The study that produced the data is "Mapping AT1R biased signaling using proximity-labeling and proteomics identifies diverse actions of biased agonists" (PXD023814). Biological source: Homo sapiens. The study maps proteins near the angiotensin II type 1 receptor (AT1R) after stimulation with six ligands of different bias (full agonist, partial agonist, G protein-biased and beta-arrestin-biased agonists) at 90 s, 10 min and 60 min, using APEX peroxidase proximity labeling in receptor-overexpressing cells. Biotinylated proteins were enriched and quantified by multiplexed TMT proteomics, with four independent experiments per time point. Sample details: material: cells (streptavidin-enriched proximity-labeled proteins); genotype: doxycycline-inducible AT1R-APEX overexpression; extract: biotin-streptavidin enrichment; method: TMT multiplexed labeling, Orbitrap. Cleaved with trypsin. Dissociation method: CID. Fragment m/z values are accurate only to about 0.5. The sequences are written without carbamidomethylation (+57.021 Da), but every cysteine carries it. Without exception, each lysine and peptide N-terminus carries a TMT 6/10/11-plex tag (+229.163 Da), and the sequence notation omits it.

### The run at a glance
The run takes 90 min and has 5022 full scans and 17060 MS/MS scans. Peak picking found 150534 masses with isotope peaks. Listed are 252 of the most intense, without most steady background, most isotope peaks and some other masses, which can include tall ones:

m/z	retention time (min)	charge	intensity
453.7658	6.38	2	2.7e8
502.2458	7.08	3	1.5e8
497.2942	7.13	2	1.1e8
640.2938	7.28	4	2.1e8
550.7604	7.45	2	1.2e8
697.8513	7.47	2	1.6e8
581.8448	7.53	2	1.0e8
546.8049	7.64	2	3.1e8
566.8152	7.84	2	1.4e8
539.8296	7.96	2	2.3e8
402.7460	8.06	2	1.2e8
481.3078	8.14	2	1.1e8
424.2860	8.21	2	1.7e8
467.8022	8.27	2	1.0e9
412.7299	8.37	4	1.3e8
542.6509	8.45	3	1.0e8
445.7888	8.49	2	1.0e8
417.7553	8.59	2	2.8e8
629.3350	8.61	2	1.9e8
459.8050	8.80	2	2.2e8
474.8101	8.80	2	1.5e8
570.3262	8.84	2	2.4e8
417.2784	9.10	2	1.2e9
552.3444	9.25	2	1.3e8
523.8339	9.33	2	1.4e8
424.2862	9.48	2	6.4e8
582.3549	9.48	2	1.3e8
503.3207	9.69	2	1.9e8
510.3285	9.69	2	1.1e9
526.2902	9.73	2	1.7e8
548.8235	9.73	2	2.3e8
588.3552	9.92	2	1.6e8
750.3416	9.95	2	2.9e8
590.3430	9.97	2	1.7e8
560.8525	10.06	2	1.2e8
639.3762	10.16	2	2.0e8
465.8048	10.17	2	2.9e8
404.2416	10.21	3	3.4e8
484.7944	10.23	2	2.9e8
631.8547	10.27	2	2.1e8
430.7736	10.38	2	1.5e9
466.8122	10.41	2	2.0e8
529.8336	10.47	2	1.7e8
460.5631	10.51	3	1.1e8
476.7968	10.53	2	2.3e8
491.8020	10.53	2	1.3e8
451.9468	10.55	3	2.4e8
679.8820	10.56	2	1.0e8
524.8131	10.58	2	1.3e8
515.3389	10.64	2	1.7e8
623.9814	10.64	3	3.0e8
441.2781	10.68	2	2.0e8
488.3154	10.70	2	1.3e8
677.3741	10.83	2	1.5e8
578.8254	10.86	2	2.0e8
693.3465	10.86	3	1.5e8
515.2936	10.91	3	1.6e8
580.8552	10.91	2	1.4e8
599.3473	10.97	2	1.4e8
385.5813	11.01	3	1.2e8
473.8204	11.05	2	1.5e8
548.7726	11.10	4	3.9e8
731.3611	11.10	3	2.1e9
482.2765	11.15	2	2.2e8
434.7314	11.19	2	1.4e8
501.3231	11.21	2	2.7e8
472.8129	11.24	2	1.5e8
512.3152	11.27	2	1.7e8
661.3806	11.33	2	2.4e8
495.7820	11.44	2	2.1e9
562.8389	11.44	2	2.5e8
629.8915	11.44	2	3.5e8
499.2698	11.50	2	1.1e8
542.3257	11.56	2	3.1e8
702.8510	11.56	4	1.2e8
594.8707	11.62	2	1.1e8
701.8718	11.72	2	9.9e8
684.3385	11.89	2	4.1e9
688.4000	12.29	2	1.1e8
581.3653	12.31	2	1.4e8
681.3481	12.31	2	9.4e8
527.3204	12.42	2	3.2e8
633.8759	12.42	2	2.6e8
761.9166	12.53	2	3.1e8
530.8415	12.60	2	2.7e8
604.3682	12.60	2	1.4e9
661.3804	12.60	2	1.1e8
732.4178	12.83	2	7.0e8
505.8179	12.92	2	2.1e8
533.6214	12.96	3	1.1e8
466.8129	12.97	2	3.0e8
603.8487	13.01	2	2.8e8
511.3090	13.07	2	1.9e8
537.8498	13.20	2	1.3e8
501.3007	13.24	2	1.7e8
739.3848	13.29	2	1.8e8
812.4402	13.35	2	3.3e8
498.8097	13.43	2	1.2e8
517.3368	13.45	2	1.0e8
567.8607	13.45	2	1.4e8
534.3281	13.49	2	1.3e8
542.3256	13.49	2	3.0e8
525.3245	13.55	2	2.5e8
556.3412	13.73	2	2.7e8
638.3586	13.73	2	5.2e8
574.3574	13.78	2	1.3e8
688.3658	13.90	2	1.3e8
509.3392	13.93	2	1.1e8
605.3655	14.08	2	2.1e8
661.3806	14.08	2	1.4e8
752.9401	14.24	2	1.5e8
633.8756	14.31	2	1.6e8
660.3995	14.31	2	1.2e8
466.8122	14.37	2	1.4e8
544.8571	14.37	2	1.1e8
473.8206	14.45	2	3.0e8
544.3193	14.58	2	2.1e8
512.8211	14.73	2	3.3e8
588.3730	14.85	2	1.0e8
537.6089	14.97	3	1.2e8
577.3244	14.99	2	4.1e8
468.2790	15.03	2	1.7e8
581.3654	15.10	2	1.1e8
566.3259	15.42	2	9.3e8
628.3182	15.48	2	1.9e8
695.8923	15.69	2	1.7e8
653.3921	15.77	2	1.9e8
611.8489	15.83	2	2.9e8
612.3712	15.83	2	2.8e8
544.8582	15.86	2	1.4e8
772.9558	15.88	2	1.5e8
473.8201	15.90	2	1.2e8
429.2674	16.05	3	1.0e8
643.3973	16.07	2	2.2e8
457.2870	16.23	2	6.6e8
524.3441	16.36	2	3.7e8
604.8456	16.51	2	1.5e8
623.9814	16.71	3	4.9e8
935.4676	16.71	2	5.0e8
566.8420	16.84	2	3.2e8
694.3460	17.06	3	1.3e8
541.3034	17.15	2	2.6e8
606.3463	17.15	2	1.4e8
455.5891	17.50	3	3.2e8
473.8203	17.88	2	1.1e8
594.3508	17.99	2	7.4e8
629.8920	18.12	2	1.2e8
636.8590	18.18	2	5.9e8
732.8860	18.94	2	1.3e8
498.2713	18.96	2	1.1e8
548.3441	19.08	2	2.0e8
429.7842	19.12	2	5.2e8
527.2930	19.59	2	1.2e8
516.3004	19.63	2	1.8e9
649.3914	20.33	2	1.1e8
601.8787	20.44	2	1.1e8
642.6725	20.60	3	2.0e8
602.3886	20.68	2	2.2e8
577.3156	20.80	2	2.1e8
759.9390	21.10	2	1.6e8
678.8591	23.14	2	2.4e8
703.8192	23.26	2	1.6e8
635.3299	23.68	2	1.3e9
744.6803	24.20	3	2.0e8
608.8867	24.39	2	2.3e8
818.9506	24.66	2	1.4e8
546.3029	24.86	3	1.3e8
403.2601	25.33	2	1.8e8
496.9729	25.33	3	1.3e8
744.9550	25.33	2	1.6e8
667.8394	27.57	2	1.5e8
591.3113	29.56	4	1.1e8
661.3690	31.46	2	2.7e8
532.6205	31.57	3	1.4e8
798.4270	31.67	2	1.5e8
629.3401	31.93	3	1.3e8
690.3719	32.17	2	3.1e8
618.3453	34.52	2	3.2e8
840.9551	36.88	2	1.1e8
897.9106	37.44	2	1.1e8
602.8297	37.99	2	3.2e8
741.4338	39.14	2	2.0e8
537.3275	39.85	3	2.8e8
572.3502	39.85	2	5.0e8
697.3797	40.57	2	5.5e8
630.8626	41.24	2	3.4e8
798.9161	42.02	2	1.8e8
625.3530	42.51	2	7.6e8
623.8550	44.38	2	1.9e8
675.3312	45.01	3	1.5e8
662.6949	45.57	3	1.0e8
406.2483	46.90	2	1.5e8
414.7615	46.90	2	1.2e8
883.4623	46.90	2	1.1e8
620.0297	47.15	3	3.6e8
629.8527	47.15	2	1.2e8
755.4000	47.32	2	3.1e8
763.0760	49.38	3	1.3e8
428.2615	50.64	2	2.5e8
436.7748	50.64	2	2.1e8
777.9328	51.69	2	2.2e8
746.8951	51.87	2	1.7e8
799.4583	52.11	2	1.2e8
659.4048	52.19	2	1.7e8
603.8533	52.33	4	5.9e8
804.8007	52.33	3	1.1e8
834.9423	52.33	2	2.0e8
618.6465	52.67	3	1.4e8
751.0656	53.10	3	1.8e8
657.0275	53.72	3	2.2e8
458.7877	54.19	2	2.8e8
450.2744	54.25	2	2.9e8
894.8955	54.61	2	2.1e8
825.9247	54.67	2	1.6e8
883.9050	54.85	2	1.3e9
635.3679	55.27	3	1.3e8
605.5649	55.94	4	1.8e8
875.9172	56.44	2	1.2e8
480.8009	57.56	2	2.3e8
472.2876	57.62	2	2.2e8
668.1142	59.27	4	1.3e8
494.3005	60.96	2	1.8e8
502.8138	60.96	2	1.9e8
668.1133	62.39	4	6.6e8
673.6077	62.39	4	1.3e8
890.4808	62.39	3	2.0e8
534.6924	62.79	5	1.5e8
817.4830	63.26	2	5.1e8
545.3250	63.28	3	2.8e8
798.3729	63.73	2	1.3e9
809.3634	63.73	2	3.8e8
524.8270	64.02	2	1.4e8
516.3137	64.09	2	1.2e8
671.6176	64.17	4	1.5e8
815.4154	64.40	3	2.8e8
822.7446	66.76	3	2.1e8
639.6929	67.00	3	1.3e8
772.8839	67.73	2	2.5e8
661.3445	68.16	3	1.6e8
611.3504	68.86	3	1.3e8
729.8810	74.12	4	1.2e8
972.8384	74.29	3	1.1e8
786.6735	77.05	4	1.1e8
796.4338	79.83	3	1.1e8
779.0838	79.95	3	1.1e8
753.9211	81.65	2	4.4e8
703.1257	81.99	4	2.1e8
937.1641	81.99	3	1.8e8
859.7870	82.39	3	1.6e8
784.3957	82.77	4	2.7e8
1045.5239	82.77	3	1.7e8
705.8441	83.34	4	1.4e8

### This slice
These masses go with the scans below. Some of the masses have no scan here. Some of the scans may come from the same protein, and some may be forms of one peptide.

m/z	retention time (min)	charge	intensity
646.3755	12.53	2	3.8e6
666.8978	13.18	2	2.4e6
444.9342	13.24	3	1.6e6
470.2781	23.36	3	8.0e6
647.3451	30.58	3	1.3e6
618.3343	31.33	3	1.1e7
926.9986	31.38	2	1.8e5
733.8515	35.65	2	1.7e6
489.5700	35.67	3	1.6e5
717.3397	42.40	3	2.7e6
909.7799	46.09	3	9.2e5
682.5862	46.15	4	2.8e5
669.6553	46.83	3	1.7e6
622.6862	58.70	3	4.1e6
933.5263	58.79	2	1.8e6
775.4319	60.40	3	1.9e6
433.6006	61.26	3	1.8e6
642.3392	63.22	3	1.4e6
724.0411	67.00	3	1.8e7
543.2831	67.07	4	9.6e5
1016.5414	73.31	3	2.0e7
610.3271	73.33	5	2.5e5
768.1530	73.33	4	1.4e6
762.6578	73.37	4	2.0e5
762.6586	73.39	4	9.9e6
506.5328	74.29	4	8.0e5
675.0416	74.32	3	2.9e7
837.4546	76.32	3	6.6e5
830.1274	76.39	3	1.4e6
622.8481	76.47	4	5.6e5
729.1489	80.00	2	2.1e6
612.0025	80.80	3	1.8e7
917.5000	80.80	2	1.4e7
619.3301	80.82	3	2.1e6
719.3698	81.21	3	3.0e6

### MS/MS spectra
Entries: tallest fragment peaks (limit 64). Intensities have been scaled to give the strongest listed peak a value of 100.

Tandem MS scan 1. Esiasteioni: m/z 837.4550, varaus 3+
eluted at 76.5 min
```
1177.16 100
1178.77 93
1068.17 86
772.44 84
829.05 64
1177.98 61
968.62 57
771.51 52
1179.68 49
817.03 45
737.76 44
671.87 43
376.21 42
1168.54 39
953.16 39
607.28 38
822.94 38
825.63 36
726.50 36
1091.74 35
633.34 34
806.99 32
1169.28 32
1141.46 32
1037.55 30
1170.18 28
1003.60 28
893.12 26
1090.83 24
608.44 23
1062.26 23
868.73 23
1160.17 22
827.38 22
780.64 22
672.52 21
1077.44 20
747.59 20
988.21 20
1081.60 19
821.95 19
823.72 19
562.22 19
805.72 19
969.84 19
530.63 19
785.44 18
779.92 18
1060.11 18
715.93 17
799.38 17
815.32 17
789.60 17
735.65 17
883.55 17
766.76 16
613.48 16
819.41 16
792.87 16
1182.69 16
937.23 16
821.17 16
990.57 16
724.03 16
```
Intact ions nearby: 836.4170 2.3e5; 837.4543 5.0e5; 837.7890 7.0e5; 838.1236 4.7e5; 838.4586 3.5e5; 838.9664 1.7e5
Shortlist:
1. TGPQLLELSPGEGFSIQEK, carrying a sodium ion in place of a proton (+21.982 Da) at an undetermined site | 90%
Labelled peaks:
y1: 376.21
y3: 633.34
y7: 1037.55
y10++: 671.87
y14++: 893.12
y17++: 1062.26
y18++: 1090.83
b4: 613.48
b5: 726.50
b7: 968.62
b8: 1081.60
b9: 1168.54
b12++: 737.76
b17++: 1003.60
b18++: 1068.17

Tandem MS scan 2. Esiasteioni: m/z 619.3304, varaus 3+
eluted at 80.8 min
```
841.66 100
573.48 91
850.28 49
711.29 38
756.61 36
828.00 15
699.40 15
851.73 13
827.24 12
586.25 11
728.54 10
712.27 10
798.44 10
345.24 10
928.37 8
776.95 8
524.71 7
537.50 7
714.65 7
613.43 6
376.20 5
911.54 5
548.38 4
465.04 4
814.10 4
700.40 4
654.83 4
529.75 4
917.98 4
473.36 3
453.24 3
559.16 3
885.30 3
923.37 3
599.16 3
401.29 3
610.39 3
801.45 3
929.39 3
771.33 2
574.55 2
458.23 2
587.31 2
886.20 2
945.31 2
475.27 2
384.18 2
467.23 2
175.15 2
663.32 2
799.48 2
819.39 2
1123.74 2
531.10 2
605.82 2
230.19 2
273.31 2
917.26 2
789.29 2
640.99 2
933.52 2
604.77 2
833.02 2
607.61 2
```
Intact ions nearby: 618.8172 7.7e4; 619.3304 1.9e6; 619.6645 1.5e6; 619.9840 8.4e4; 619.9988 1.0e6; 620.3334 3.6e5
Shortlist:
1. DLQLVLPDYFPER with a sodium ion in place of a proton (+21.982 Da); the site is not settled | 90%
Labelled peaks:
y1: 175.15
y3: 401.29
y4: 548.38
y5: 711.29
y7: 945.31
y7++: 473.36
y8++: 529.75
y12++: 756.61
b1: 345.24
b2: 458.23
b3: 586.25
b4: 699.40
b5: 798.44
b6: 911.54
b8++: 573.48
b9++: 654.83
b10++: 728.54
b11++: 776.95
b12++: 841.66
y3-NH3: 384.18
y7-NH3: 928.37
b3 iso1: 587.31
b4 iso1: 700.40
y5 iso1: 712.27
b5 iso1: 799.48
y7-NH3 iso1: 929.39

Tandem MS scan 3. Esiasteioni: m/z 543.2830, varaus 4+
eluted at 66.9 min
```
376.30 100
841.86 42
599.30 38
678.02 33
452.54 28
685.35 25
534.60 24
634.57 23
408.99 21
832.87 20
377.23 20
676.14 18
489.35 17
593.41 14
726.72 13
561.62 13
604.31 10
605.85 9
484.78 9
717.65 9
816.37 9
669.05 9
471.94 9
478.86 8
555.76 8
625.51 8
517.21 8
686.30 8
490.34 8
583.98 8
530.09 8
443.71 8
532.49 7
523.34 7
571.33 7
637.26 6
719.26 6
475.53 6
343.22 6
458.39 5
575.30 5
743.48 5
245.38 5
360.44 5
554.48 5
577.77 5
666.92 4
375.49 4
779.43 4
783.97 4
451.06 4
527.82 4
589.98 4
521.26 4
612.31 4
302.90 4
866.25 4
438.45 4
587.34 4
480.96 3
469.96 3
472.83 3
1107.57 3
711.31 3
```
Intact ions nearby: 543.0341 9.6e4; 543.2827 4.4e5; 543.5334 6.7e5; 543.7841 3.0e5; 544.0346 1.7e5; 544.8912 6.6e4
Shortlist:
1. IDINMSGFNETDDLK | 99%
Labelled peaks:
y1: 376.30
y2: 489.35
y3: 604.31
y8++: 605.85
y9++: 634.57
y10++: 678.02
y11++: 743.48
b1: 343.22
b3: 571.33
b4: 685.35
b5: 816.37
b8: 1107.57
b10++: 676.14
b11++: 726.72
b12++: 783.97
b13++: 841.86
y3-NH3: 587.34
y9-H2O++: 625.51
b7-H2O++: 471.94
b13-H2O++ or b13-NH3++: 832.87
y1 iso1: 377.23
b4 iso1: 686.30

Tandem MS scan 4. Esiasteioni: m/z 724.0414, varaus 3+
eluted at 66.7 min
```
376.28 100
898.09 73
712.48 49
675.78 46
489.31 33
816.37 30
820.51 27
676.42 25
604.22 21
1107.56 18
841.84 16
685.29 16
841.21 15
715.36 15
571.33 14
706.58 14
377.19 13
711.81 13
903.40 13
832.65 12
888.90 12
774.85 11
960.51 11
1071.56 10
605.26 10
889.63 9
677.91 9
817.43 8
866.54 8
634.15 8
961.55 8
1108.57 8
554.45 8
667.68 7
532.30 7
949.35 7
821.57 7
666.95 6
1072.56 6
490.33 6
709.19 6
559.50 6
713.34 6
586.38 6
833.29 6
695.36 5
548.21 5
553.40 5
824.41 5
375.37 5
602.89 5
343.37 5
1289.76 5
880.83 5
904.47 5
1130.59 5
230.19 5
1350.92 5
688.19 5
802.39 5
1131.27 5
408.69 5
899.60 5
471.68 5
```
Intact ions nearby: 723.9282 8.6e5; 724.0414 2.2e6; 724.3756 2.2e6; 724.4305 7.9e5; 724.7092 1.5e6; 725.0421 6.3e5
The same neutral mass as scan 3, at another charge and at about the same time. The peaks in common include that scan's b8, b10++, b13++, y1, y2, y3, y9++ and y10++.
Shortlist:
1. IDINMSGFNETDDLK | 99%
Labelled peaks:
y1: 376.28
y2: 489.31
y3: 604.22
y5: 820.51
y6: 949.35
y7++: 532.30
y9++: 634.15
y10++: 677.91
b3: 571.33
b4: 685.29
b5: 816.37
b6: 903.40
b7: 960.51
b8: 1107.56
b8++: 554.45
b10++: 675.78
b13++: 841.84
b14++: 898.09
y3-H2O: 586.38
y5-H2O: 802.39
b3-H2O: 553.40
b7-H2O++: 471.68
b10-H2O++: 666.95
b12-H2O++: 774.85
b14-H2O++: 888.90
y1 iso1: 377.19
y2 iso1: 490.33
y3 iso1: 605.26
b5 iso1: 817.43
y5 iso1: 821.57
b6 iso1: 904.47
b7 iso1: 961.55
b8 iso1: 1108.57

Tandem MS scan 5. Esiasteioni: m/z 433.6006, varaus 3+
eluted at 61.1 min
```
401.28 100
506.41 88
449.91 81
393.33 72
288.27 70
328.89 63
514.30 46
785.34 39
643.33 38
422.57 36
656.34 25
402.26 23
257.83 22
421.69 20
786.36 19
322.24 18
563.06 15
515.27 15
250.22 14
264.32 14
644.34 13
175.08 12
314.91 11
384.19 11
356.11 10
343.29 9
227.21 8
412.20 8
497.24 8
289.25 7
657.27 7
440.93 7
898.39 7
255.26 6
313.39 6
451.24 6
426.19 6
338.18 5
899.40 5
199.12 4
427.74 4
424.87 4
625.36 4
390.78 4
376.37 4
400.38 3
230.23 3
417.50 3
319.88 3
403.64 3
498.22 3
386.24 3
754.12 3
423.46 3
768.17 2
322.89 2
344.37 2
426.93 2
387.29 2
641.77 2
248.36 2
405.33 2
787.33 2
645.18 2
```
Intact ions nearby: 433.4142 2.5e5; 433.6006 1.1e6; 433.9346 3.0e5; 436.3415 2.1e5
Shortlist:
1. LSPEELLLR | 99%
Labelled peaks:
y1: 175.08
y2: 288.27
y3: 401.28
y4: 514.30
y4++: 257.83
y5: 643.33
y5++: 322.24
b1: 343.29
b3++: 264.32
b4: 656.34
b4++: 328.89
b5: 785.34
b5++: 393.33
b6: 898.39
b6++: 449.91
b7++: 506.41
b8++: 563.06
y5-H2O: 625.36
b2-H2O: 412.20
y3-NH3 or b5-H2O++: 384.19
y4 iso1: 515.27
y5 iso1: 644.34
b4 iso1: 657.27
b5 iso1: 786.36
b6 iso1: 899.40

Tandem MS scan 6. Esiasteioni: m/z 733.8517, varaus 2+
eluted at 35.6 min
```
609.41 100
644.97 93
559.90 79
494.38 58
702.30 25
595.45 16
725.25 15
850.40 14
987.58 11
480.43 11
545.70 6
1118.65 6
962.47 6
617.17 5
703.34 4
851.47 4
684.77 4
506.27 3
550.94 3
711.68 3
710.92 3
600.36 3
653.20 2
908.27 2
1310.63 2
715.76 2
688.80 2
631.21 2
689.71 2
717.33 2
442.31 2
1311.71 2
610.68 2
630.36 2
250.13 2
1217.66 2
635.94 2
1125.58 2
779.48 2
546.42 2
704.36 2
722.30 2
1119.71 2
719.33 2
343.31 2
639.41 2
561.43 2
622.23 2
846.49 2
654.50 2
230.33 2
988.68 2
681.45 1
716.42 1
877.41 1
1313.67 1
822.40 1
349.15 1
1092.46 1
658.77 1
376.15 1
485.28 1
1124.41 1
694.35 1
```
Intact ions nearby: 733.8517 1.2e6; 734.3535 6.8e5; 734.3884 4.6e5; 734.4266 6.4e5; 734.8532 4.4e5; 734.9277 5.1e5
Shortlist:
1. LSESGFHMVAC | 99%
Labelled peaks:
y2: 250.13
y4: 480.43
y5: 617.17
y8: 908.27
b6: 850.40
b7: 987.58
b7++: 494.38
b8: 1118.65
b8++: 559.90
b9: 1217.66
b9++: 609.41
b10++: 644.97
b6 iso1: 851.47
b7 iso1: 988.68
b8 iso1: 1119.71

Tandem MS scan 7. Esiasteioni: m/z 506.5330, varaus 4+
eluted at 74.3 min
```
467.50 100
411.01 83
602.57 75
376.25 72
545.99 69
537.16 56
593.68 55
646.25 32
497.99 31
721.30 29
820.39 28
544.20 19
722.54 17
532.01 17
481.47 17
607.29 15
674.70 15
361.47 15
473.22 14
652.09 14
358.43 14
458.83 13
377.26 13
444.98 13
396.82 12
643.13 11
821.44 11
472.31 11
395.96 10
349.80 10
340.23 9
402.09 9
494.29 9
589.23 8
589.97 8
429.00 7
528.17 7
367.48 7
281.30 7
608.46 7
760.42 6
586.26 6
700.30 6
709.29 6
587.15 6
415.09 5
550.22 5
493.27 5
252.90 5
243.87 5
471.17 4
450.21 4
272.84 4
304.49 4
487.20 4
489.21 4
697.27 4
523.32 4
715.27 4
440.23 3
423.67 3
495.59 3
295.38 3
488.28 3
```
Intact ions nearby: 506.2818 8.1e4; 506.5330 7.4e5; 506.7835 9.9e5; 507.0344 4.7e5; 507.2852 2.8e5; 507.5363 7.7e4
Shortlist:
1. YTLNVLEDLGDGQK | 99%
Labelled peaks:
y1: 376.25
y7++: 481.47
y8++: 545.99
y9++: 602.57
y10++: 652.09
b2: 494.29
b3: 607.29
b4: 721.30
b5: 820.39
b7++: 532.01
b9++: 646.25
b10++: 674.70
b12++: 760.42
y2-NH3: 487.20
y3-NH3: 544.20
y7-H2O++: 472.31
b8++ or b3-H2O: 589.23
y1 iso1: 377.26
b3 iso1: 608.46
b5 iso1: 821.44

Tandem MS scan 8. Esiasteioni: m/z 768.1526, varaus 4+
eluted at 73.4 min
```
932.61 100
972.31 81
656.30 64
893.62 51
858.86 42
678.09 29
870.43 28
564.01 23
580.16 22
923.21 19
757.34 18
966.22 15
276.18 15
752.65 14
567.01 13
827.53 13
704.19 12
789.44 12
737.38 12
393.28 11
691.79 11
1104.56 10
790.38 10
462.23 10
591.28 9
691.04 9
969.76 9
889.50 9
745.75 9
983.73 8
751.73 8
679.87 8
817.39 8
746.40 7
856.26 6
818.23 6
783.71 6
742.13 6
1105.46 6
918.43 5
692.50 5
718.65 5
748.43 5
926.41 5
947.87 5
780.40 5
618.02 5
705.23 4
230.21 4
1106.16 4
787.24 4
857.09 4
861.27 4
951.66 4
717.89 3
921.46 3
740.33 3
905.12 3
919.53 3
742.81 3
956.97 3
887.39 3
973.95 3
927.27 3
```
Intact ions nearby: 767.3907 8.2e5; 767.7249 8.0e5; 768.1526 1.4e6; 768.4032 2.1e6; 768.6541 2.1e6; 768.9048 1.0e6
Shortlist: unknown

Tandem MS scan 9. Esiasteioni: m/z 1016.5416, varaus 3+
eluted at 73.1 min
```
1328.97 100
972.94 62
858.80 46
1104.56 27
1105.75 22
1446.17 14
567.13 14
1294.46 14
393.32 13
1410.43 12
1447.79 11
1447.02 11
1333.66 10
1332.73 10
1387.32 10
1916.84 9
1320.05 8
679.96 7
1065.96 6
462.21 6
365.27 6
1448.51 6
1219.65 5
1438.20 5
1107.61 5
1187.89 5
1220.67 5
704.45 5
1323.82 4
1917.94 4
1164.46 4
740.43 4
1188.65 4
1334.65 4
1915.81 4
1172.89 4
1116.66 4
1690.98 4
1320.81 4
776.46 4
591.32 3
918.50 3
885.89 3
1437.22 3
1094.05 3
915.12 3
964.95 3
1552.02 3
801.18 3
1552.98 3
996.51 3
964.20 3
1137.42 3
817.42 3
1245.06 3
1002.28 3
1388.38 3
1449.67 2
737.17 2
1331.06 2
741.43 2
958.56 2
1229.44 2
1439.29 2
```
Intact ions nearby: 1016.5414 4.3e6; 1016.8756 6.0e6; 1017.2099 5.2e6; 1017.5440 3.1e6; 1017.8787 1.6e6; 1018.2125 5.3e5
Shortlist:
1. YPALTKPENQDIDWTLLEGETR | 99%
Labelled peaks:
y4: 462.21
y5: 591.32
y6: 704.45
y7: 817.42
y8: 918.50
y9: 1104.56
y10: 1219.65
y11: 1332.73
y12: 1447.79
y16: 1915.81
y16++: 958.56
y17++: 1137.42
y18++: 1187.89
b1: 393.32
b6++: 567.13
b8++: 679.96
b9++: 737.17
b10++: 801.18
b11++: 858.80
b12++: 915.12
b13++: 972.94
b16++: 1172.89
b17++: 1229.44
b21++: 1437.22
a1: 365.27
y9 iso1: 1105.75
y10 iso1: 1220.67
y11 iso1: 1333.66

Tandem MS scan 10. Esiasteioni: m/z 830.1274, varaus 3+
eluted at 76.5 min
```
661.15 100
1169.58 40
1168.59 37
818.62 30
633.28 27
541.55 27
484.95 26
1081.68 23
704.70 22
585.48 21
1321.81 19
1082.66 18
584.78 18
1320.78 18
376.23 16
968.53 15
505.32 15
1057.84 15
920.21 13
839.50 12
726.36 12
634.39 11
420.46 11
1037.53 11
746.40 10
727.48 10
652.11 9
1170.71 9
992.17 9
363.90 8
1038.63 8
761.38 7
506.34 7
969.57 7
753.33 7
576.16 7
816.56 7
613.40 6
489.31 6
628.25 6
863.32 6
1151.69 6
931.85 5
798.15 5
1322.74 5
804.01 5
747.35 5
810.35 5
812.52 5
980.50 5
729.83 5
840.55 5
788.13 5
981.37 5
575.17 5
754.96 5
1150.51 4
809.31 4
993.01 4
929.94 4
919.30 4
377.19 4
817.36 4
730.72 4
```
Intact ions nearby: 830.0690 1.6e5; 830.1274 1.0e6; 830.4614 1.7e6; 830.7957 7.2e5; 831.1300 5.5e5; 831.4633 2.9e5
Compared with scan 1, this peptide measures about 21.98 Da lighter. Shared peaks include that scan's b4, b7, b8, b9, y1 and y7. Shifted by that mass, divided by the ion's charge: scan 1's y10++ to 661.15.
Shortlist:
1. TGPQLLELSPGEGFSIQEK | 99%
Labelled peaks:
y1: 376.23
y2: 505.32
y4: 746.40
y6: 980.50
y7: 1037.53
y10: 1320.78
y10++: 661.15
y11++: 704.70
b4: 613.40
b5++: 363.90
b6: 839.50
b6++: 420.46
b7: 968.53
b8: 1081.68
b9: 1168.59
b9++: 584.78
b11: 1322.74
b13++: 754.96
y3 or b10++: 633.28
b5 or b12++: 726.36
y1 iso1: 377.19
y4 iso1: 747.35
b6 iso1: 840.55
b7 iso1: 969.57
y7 iso1: 1038.63
b8 iso1: 1082.66

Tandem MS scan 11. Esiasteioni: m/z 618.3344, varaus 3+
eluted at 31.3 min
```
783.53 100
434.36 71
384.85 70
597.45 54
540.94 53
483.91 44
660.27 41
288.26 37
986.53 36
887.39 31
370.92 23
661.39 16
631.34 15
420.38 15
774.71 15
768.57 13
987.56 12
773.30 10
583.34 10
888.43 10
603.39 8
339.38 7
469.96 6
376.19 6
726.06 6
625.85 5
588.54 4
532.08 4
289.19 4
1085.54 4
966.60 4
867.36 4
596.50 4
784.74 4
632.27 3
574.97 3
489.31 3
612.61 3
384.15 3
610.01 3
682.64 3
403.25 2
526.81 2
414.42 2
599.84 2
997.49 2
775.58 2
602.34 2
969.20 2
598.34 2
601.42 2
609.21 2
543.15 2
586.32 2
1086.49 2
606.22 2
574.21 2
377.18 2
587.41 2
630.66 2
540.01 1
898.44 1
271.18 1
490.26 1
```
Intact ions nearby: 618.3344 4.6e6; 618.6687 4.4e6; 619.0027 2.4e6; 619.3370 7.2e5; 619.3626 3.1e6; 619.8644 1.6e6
Shortlist:
1. AIGCHVVNIGAEDLR | 99%
Labelled peaks:
y2: 288.26
y3: 403.25
y6: 660.27
y7: 773.30
y8: 887.39
y9: 986.53
y10: 1085.54
b2: 414.42
b4: 631.34
b5++: 384.85
b6: 867.36
b6++: 434.36
b7: 966.60
b7++: 483.91
b8++: 540.94
b9++: 597.45
b10++: 625.85
b12++: 726.06
b13++: 783.53
b5 or y14-NH3++: 768.57
b4 iso1: 632.27
y8 iso1: 888.43
y9 iso1: 987.56
y10 iso1: 1086.49

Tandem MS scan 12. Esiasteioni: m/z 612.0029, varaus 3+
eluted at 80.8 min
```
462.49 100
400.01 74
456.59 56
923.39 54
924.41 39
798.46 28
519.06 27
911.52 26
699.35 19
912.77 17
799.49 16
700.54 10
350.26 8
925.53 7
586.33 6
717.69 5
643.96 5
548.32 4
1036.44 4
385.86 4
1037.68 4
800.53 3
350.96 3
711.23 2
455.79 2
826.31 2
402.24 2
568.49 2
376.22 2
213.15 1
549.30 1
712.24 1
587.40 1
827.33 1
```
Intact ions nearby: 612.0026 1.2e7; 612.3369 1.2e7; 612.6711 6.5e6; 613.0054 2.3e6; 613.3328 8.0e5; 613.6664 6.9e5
Against scan 2, the neutral mass is about 21.98 Da lighter. Recurring here: that scan's b3, b4, b5, b6, y4 and y5. Shifted by that mass, divided by the ion's charge: that scan's b9++ to 643.96, b10++ to 717.69, y7 to 923.39, y7++ to 462.49, y8++ to 519.06.
Shortlist:
1. DLQLVLPDYFPER | 99%
Labelled peaks:
y4: 548.32
y5: 711.23
y6: 826.31
y7: 923.39
y7++: 462.49
y8: 1036.44
y8++: 519.06
b3: 586.33
b4: 699.35
b4++: 350.26
b5: 798.46
b6: 911.52
b6++: 456.59
b9++: 643.96
b10++: 717.69
y4 iso1: 549.30
b3 iso1: 587.40
b4 iso1: 700.54
y5 iso1: 712.24
b5 iso1: 799.49
y6 iso1: 827.33
y7 iso1: 924.41

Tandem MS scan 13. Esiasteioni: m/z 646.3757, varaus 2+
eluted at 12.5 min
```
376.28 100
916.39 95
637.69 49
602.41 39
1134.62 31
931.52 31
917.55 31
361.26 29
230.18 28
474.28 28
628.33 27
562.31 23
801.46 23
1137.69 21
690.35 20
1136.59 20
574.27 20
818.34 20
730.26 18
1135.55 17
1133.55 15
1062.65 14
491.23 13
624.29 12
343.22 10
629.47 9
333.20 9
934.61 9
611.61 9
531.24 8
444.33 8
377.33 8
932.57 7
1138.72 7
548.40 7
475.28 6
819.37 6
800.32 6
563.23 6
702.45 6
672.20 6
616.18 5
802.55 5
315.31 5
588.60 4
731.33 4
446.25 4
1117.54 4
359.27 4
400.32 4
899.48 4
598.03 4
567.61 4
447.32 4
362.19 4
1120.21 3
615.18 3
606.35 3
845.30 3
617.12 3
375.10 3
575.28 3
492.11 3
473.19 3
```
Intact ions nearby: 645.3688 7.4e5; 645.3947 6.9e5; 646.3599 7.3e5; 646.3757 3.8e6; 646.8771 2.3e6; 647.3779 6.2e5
Shortlist:
1. MLQQADK | 99%
Labelled peaks:
y1: 376.28
y2: 491.23
y3: 562.31
y4: 690.35
y5: 818.34
y6: 931.52
b1: 361.26
b2: 474.28
b3: 602.41
b4: 730.26
b5: 801.46
b6: 916.39
y1-NH3: 359.27
y2-H2O: 473.19
b6-NH3: 899.48
a1: 333.20
a2: 446.25
a3: 574.27
a4: 702.45
precursor-H2O++: 637.69
b1 iso1: 362.19
y1 iso1: 377.33
b2 iso1: 475.28
y2 iso1: 492.11
y3 iso1: 563.23
b4 iso1: 731.33
b5 iso1: 802.55
y5 iso1: 819.37
b6 iso1: 917.55
y6 iso1: 932.57

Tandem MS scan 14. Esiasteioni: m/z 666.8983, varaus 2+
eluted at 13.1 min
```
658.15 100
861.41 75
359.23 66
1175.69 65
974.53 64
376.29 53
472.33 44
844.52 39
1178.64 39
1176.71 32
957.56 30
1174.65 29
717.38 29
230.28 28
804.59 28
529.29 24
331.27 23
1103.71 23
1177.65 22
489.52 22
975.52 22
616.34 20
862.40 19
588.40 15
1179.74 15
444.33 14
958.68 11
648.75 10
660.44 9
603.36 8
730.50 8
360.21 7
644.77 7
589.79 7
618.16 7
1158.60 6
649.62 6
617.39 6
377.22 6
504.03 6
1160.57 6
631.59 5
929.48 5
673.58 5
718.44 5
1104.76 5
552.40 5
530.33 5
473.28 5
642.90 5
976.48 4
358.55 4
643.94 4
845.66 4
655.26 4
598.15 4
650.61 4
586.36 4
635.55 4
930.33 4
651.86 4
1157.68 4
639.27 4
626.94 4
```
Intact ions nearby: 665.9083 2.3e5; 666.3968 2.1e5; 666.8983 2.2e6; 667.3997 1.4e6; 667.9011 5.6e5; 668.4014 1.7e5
Shortlist:
1. ELGSGGNIK | 99%
Labelled peaks:
y1: 376.29
y2: 489.52
y3: 603.36
y4: 660.44
y5: 717.38
y6: 804.59
y7: 861.41
y8: 974.53
b1: 359.23
b2: 472.33
b3: 529.29
b4: 616.34
b5: 673.58
b6: 730.50
b7: 844.52
b8: 957.56
y3-NH3: 586.36
b5-H2O: 655.26
a1: 331.27
a2: 444.33
a4: 588.40
a8: 929.48
precursor-H2O++: 658.15
b1 iso1: 360.21
y1 iso1: 377.22
b2 iso1: 473.28
b3 iso1: 530.33
b4 iso1: 617.39
y5 iso1: 718.44
b7 iso1: 845.66
y7 iso1: 862.40
b8 iso1: 958.68
y8 iso1: 975.52

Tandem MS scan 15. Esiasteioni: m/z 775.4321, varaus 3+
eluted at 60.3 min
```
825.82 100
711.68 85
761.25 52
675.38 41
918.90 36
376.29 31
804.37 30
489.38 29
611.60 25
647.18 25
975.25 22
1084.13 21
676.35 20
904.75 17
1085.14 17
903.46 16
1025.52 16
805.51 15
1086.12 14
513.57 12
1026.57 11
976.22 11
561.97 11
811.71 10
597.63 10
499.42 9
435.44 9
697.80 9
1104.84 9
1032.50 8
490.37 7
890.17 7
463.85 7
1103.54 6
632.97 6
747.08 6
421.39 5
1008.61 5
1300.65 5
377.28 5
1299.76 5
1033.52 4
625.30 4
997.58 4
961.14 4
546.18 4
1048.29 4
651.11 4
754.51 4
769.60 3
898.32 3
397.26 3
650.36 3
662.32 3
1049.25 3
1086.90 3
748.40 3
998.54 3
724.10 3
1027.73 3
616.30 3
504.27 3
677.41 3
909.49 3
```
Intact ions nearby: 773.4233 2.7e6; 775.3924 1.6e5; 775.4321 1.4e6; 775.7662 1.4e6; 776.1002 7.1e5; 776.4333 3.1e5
Shortlist:
1. CRPPEGVPVAEVEWLK | 99%
Labelled peaks:
y1: 376.29
y2: 489.38
y3: 675.38
y4: 804.37
y5: 903.46
y6: 1032.50
y7: 1103.54
y9: 1299.76
y9++: 650.36
y14++: 890.17
b2: 546.18
b5++: 435.44
b6++: 463.85
b7: 1025.52
b7++: 513.57
b8++: 561.97
b9++: 611.60
b10++: 647.18
b11++: 711.68
b12++: 761.25
b13++: 825.82
b14++: 918.90
b15++: 975.25
b3-H2O: 625.30
y1 iso1: 377.28
y2 iso1: 490.37
y3 iso1: 676.35
y4 iso1: 805.51
b7 iso1: 1026.57
y6 iso1: 1033.52

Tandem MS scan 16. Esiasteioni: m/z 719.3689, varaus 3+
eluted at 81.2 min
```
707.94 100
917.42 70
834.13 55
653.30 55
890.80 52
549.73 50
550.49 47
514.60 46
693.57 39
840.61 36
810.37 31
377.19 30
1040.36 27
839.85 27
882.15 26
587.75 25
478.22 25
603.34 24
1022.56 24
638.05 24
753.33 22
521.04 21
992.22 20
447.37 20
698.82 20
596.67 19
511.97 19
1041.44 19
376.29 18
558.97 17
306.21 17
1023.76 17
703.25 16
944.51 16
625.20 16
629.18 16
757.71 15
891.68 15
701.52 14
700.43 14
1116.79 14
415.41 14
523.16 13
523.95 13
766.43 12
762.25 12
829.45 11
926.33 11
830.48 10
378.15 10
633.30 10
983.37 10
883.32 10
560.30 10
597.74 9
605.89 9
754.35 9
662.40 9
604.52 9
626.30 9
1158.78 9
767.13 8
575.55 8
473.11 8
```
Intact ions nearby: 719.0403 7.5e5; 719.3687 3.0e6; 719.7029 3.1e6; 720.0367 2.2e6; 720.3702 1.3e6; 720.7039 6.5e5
Shortlist:
1. MLEILDTAGTEQFTAMR | 99%
Labelled peaks:
y2: 306.21
y3: 377.19
y4: 478.22
y5: 625.20
y6: 753.33
y8: 983.37
y9: 1040.36
y9++: 521.04
b3: 603.34
b5: 829.45
b6: 944.51
b6++: 473.11
b8++: 558.97
b9++: 587.75
b10++: 638.05
b12++: 766.43
b13++: 839.85
b14++: 890.80
b8-H2O++: 549.73
b11-H2O++: 693.57
y3 iso1: 378.15
b3 iso1: 604.52
y6 iso1: 754.35
y9 iso1: 1041.44

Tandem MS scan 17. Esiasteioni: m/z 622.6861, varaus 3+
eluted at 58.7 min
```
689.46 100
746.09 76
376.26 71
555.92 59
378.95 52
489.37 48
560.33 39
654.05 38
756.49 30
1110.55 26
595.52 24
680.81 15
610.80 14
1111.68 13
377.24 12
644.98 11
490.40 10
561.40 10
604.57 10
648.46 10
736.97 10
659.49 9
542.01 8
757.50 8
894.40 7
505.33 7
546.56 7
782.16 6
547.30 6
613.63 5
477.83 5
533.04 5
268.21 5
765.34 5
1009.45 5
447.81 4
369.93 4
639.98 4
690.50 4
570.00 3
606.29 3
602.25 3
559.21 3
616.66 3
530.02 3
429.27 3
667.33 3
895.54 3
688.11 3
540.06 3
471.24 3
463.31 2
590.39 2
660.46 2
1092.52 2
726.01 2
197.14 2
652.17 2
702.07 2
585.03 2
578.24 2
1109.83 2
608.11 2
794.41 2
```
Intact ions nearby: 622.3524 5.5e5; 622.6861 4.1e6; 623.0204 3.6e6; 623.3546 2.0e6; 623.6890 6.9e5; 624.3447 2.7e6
Shortlist:
1. VYCLEDTPVALK | 99%
Labelled peaks:
y1: 376.26
y2: 489.37
y3: 560.33
y4: 659.49
y5: 756.49
y5++: 378.95
y6++: 429.27
y10++: 688.11
b4: 765.34
b5: 894.40
b6: 1009.45
b6++: 505.33
b7: 1110.55
b7++: 555.92
b8++: 604.57
b9++: 654.05
b10++: 689.46
b11++: 746.09
b7-H2O: 1092.52
b8-H2O++: 595.52
b9-H2O++: 644.98
b11-H2O++: 736.97
b10-H2O++ or b10-NH3++: 680.81
y1 iso1: 377.24
y2 iso1: 490.40
y3 iso1: 561.40
y4 iso1: 660.46
y5 iso1: 757.50
b5 iso1: 895.54
b7 iso1: 1111.68

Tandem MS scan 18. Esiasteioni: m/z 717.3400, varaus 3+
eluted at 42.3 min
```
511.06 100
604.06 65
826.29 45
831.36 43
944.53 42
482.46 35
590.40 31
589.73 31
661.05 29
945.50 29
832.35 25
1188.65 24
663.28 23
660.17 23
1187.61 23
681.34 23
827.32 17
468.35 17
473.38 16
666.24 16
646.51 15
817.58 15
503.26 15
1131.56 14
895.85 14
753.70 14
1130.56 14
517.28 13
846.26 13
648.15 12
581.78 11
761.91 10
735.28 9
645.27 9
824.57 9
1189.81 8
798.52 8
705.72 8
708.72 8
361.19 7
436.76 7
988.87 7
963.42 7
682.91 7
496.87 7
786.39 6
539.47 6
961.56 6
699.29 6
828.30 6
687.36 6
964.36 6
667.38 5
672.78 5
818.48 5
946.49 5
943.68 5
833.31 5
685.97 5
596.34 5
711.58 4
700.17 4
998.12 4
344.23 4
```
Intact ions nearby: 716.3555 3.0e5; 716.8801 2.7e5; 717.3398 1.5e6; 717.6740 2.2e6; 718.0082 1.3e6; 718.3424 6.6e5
Shortlist:
1. SGEYCHGWLDAQGVWR | 99%
Labelled peaks:
y2: 361.19
y4: 517.28
y5: 645.27
y7: 831.36
y8: 944.53
y9: 1130.56
y10: 1187.61
y11++: 663.28
y13++: 824.57
b3: 503.26
b4: 666.24
b5: 826.29
b6: 963.42
b6++: 482.46
b7++: 511.06
b8++: 604.06
b9++: 660.17
b11++: 753.70
b12++: 817.58
b13++: 846.26
b14++: 895.85
y2-NH3: 344.23
y6-NH3: 699.29
b4 iso1: 667.38
b5 iso1: 827.32
y7 iso1: 832.35
y8 iso1: 945.50

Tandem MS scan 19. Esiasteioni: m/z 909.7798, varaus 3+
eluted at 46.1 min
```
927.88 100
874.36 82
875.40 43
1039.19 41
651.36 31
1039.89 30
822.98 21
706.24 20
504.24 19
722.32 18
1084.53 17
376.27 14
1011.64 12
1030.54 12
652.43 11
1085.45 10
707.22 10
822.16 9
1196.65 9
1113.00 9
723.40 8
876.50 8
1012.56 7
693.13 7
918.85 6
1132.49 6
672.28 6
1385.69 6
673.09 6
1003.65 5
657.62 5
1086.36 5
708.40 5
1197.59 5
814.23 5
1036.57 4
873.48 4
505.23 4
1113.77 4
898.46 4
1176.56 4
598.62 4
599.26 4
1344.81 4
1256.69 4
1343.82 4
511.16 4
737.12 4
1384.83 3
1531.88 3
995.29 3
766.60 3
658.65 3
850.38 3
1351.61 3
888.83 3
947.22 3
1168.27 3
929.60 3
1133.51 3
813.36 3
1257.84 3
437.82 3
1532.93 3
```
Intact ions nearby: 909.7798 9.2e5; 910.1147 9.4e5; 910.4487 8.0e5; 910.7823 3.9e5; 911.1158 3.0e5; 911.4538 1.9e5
Shortlist:
1. TCTNPAPLN(deam)GGAFCEGQAFQK | 90%
Labelled peaks:
y1: 376.27
y2: 504.24
y3: 651.36
y4: 722.32
y5: 850.38
y7: 1036.57
y8: 1196.65
y9++: 672.28
y13++: 822.16
y15++: 927.88
y17++: 1011.64
b4: 706.24
b6: 874.36
b8: 1084.53
b10: 1256.69
b18++: 1039.19
b20++: 1176.56
y13-H2O++: 813.36
y2 iso1: 505.23
y3 iso1: 652.43
b4 iso1: 707.22
y4 iso1: 723.40
b6 iso1: 875.40
b8 iso1: 1085.45
y8 iso1: 1197.59
b10 iso1: 1257.84

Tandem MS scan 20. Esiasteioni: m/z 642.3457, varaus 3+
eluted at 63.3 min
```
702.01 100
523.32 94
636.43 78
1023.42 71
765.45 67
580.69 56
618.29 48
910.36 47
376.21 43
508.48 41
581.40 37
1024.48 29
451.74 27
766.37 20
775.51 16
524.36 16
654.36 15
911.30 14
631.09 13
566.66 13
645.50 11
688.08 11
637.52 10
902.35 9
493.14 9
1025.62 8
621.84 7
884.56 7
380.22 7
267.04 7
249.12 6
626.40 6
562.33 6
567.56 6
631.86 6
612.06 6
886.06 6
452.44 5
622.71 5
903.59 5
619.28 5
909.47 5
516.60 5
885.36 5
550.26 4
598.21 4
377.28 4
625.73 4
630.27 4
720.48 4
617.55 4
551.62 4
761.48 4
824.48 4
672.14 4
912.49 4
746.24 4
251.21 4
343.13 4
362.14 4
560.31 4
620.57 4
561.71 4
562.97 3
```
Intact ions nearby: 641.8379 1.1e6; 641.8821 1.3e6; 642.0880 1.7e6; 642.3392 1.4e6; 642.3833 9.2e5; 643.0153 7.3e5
Shortlist:
1. ICDYELHELFK | 99%
Labelled peaks:
y1: 376.21
y2: 523.32
y3: 636.43
y4: 765.45
y5: 902.35
y5++: 451.74
y6++: 508.48
y8++: 654.36
b1: 343.13
b3: 618.29
b5: 910.36
b6: 1023.42
b7++: 580.69
b9++: 702.01
b10++: 775.51
b8++ or y8-H2O++: 645.50
y1 iso1: 377.28
y2 iso1: 524.36
b3 iso1: 619.28
y3 iso1: 637.52
y4 iso1: 766.37
b5 iso1: 911.30
b6 iso1: 1024.48

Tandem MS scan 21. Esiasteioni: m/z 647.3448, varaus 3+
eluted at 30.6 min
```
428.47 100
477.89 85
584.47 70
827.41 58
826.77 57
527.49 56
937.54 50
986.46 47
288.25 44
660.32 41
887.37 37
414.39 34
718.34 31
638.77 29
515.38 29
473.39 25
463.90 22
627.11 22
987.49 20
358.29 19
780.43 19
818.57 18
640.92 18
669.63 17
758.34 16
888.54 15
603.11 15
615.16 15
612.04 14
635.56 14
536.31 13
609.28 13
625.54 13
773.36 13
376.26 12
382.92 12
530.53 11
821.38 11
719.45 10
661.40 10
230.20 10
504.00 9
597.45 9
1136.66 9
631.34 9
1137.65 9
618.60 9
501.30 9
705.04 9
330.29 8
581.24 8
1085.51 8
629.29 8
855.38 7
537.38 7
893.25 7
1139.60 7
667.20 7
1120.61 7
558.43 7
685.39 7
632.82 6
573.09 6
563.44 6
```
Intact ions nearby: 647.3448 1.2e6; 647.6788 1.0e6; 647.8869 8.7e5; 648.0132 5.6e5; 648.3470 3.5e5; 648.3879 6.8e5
Against scan 11, this peptide measures about 87.03 Da heavier. Shared peaks include that scan's y2, y6, y7, y8, y9 and y10. Moved by the same mass, divided by the ion's charge: scan 11's b2 to 501.30 (b3 here), b4 to 718.34 (b5 here), b5++ to 428.47 (b6++ here), b6++ to 477.89 (b7++ here), b7++ to 527.49 (b8++ here).
Shortlist:
1. SAIGCHVVNIGAEDLR | 99%
Labelled peaks:
y2: 288.25
y6: 660.32
y7: 773.36
y8: 887.37
y9: 986.46
y10: 1085.51
y11++: 612.04
b3: 501.30
b4: 558.43
b5: 718.34
b6: 855.38
b6++: 428.47
b7++: 477.89
b8++: 527.49
b9++: 584.47
b10++: 640.92
b11++: 669.63
b12++: 705.04
b14++: 826.77
a3: 473.39
a9: 1139.60
y6 iso1: 661.40
b5 iso1: 719.45
y8 iso1: 888.54
y9 iso1: 987.49

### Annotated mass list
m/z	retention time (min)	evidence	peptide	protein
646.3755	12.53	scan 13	MLQQADK	PLS3
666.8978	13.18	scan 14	ELGSGGNIK	TANC2
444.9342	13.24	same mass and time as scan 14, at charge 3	ELGSGGNIK	TANC2
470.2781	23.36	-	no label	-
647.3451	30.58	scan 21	SAIGCHVVNIGAEDLR	PLS3
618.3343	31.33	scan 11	AIGCHVVNIGAEDLR	PLS3
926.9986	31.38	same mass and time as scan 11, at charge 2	AIGCHVVNIGAEDLR	PLS3
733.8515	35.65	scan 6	LSESGFHMVAC	KCTD12
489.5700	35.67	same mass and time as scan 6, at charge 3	LSESGFHMVAC	KCTD12
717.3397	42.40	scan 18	SGEYCHGWLDAQGVWR	SHISA2
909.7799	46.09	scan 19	TCTNPAPLN(deam)GGAFCEGQAFQK	UNC5B
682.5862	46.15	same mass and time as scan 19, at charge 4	TCTNPAPLN(deam)GGAFCEGQAFQK	UNC5B
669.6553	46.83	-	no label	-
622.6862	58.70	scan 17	VYCLEDTPVALK	UNC5B
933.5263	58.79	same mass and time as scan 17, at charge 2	VYCLEDTPVALK	UNC5B
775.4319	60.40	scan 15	CRPPEGVPVAEVEWLK	UNC5B
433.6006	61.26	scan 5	LSPEELLLR	PLS3 (or a close relative)
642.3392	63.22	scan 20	ICDYELHELFK	PLS3
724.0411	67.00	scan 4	IDINMSGFNETDDLK	PLS3
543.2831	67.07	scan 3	IDINMSGFNETDDLK	PLS3
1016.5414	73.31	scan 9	YPALTKPENQDIDWTLLEGETR	PLS3
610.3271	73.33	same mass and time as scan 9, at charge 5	YPALTKPENQDIDWTLLEGETR	PLS3
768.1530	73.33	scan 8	no label	-
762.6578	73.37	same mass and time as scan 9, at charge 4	YPALTKPENQDIDWTLLEGETR	PLS3
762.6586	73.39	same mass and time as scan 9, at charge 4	YPALTKPENQDIDWTLLEGETR	PLS3
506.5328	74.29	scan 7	YTLNVLEDLGDGQK	PLS3
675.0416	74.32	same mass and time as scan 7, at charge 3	YTLNVLEDLGDGQK	PLS3
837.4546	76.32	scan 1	TGPQLLELSPGEGFSIQEK with a sodium ion in place of a proton (+21.982 Da) (unlocalised)	DST
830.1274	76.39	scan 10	TGPQLLELSPGEGFSIQEK	DST
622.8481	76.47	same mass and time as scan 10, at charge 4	TGPQLLELSPGEGFSIQEK	DST
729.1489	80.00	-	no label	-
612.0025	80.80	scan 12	DLQLVLPDYFPER	KCTD12
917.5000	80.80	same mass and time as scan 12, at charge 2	DLQLVLPDYFPER	KCTD12
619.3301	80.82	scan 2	DLQLVLPDYFPER with a sodium ion in place of a proton (+21.982 Da); the site is not settled	KCTD12
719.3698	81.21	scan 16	MLEILDTAGTEQFTAMR	RAP1A (or a close relative)

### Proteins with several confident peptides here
- Scans 2, 6 and 12: 2 peptides of BTB/POZ domain-containing protein KCTD12 (KCTD12, Q96CX2). These scans cover residues 98-110 and 284-294 of its 325 residues.
- Scans 3, 4, 5, 7, 9, 11, 13, 20 and 21: 8 peptides of Plastin-3 (PLS3, P13797). These scans cover residues 32-42, 205-220, 267-275, 321-335, 340-346, 377-398 and 505-518 of its 630 residues. 1 of the peptides could also come from a close relative.
- Scans 15, 17 and 19: 3 peptides of Netrin receptor UNC5B (UNC5B, Q8IZJ1). These scans cover residues 174-189, 272-292 and 714-725 of its 945 residues.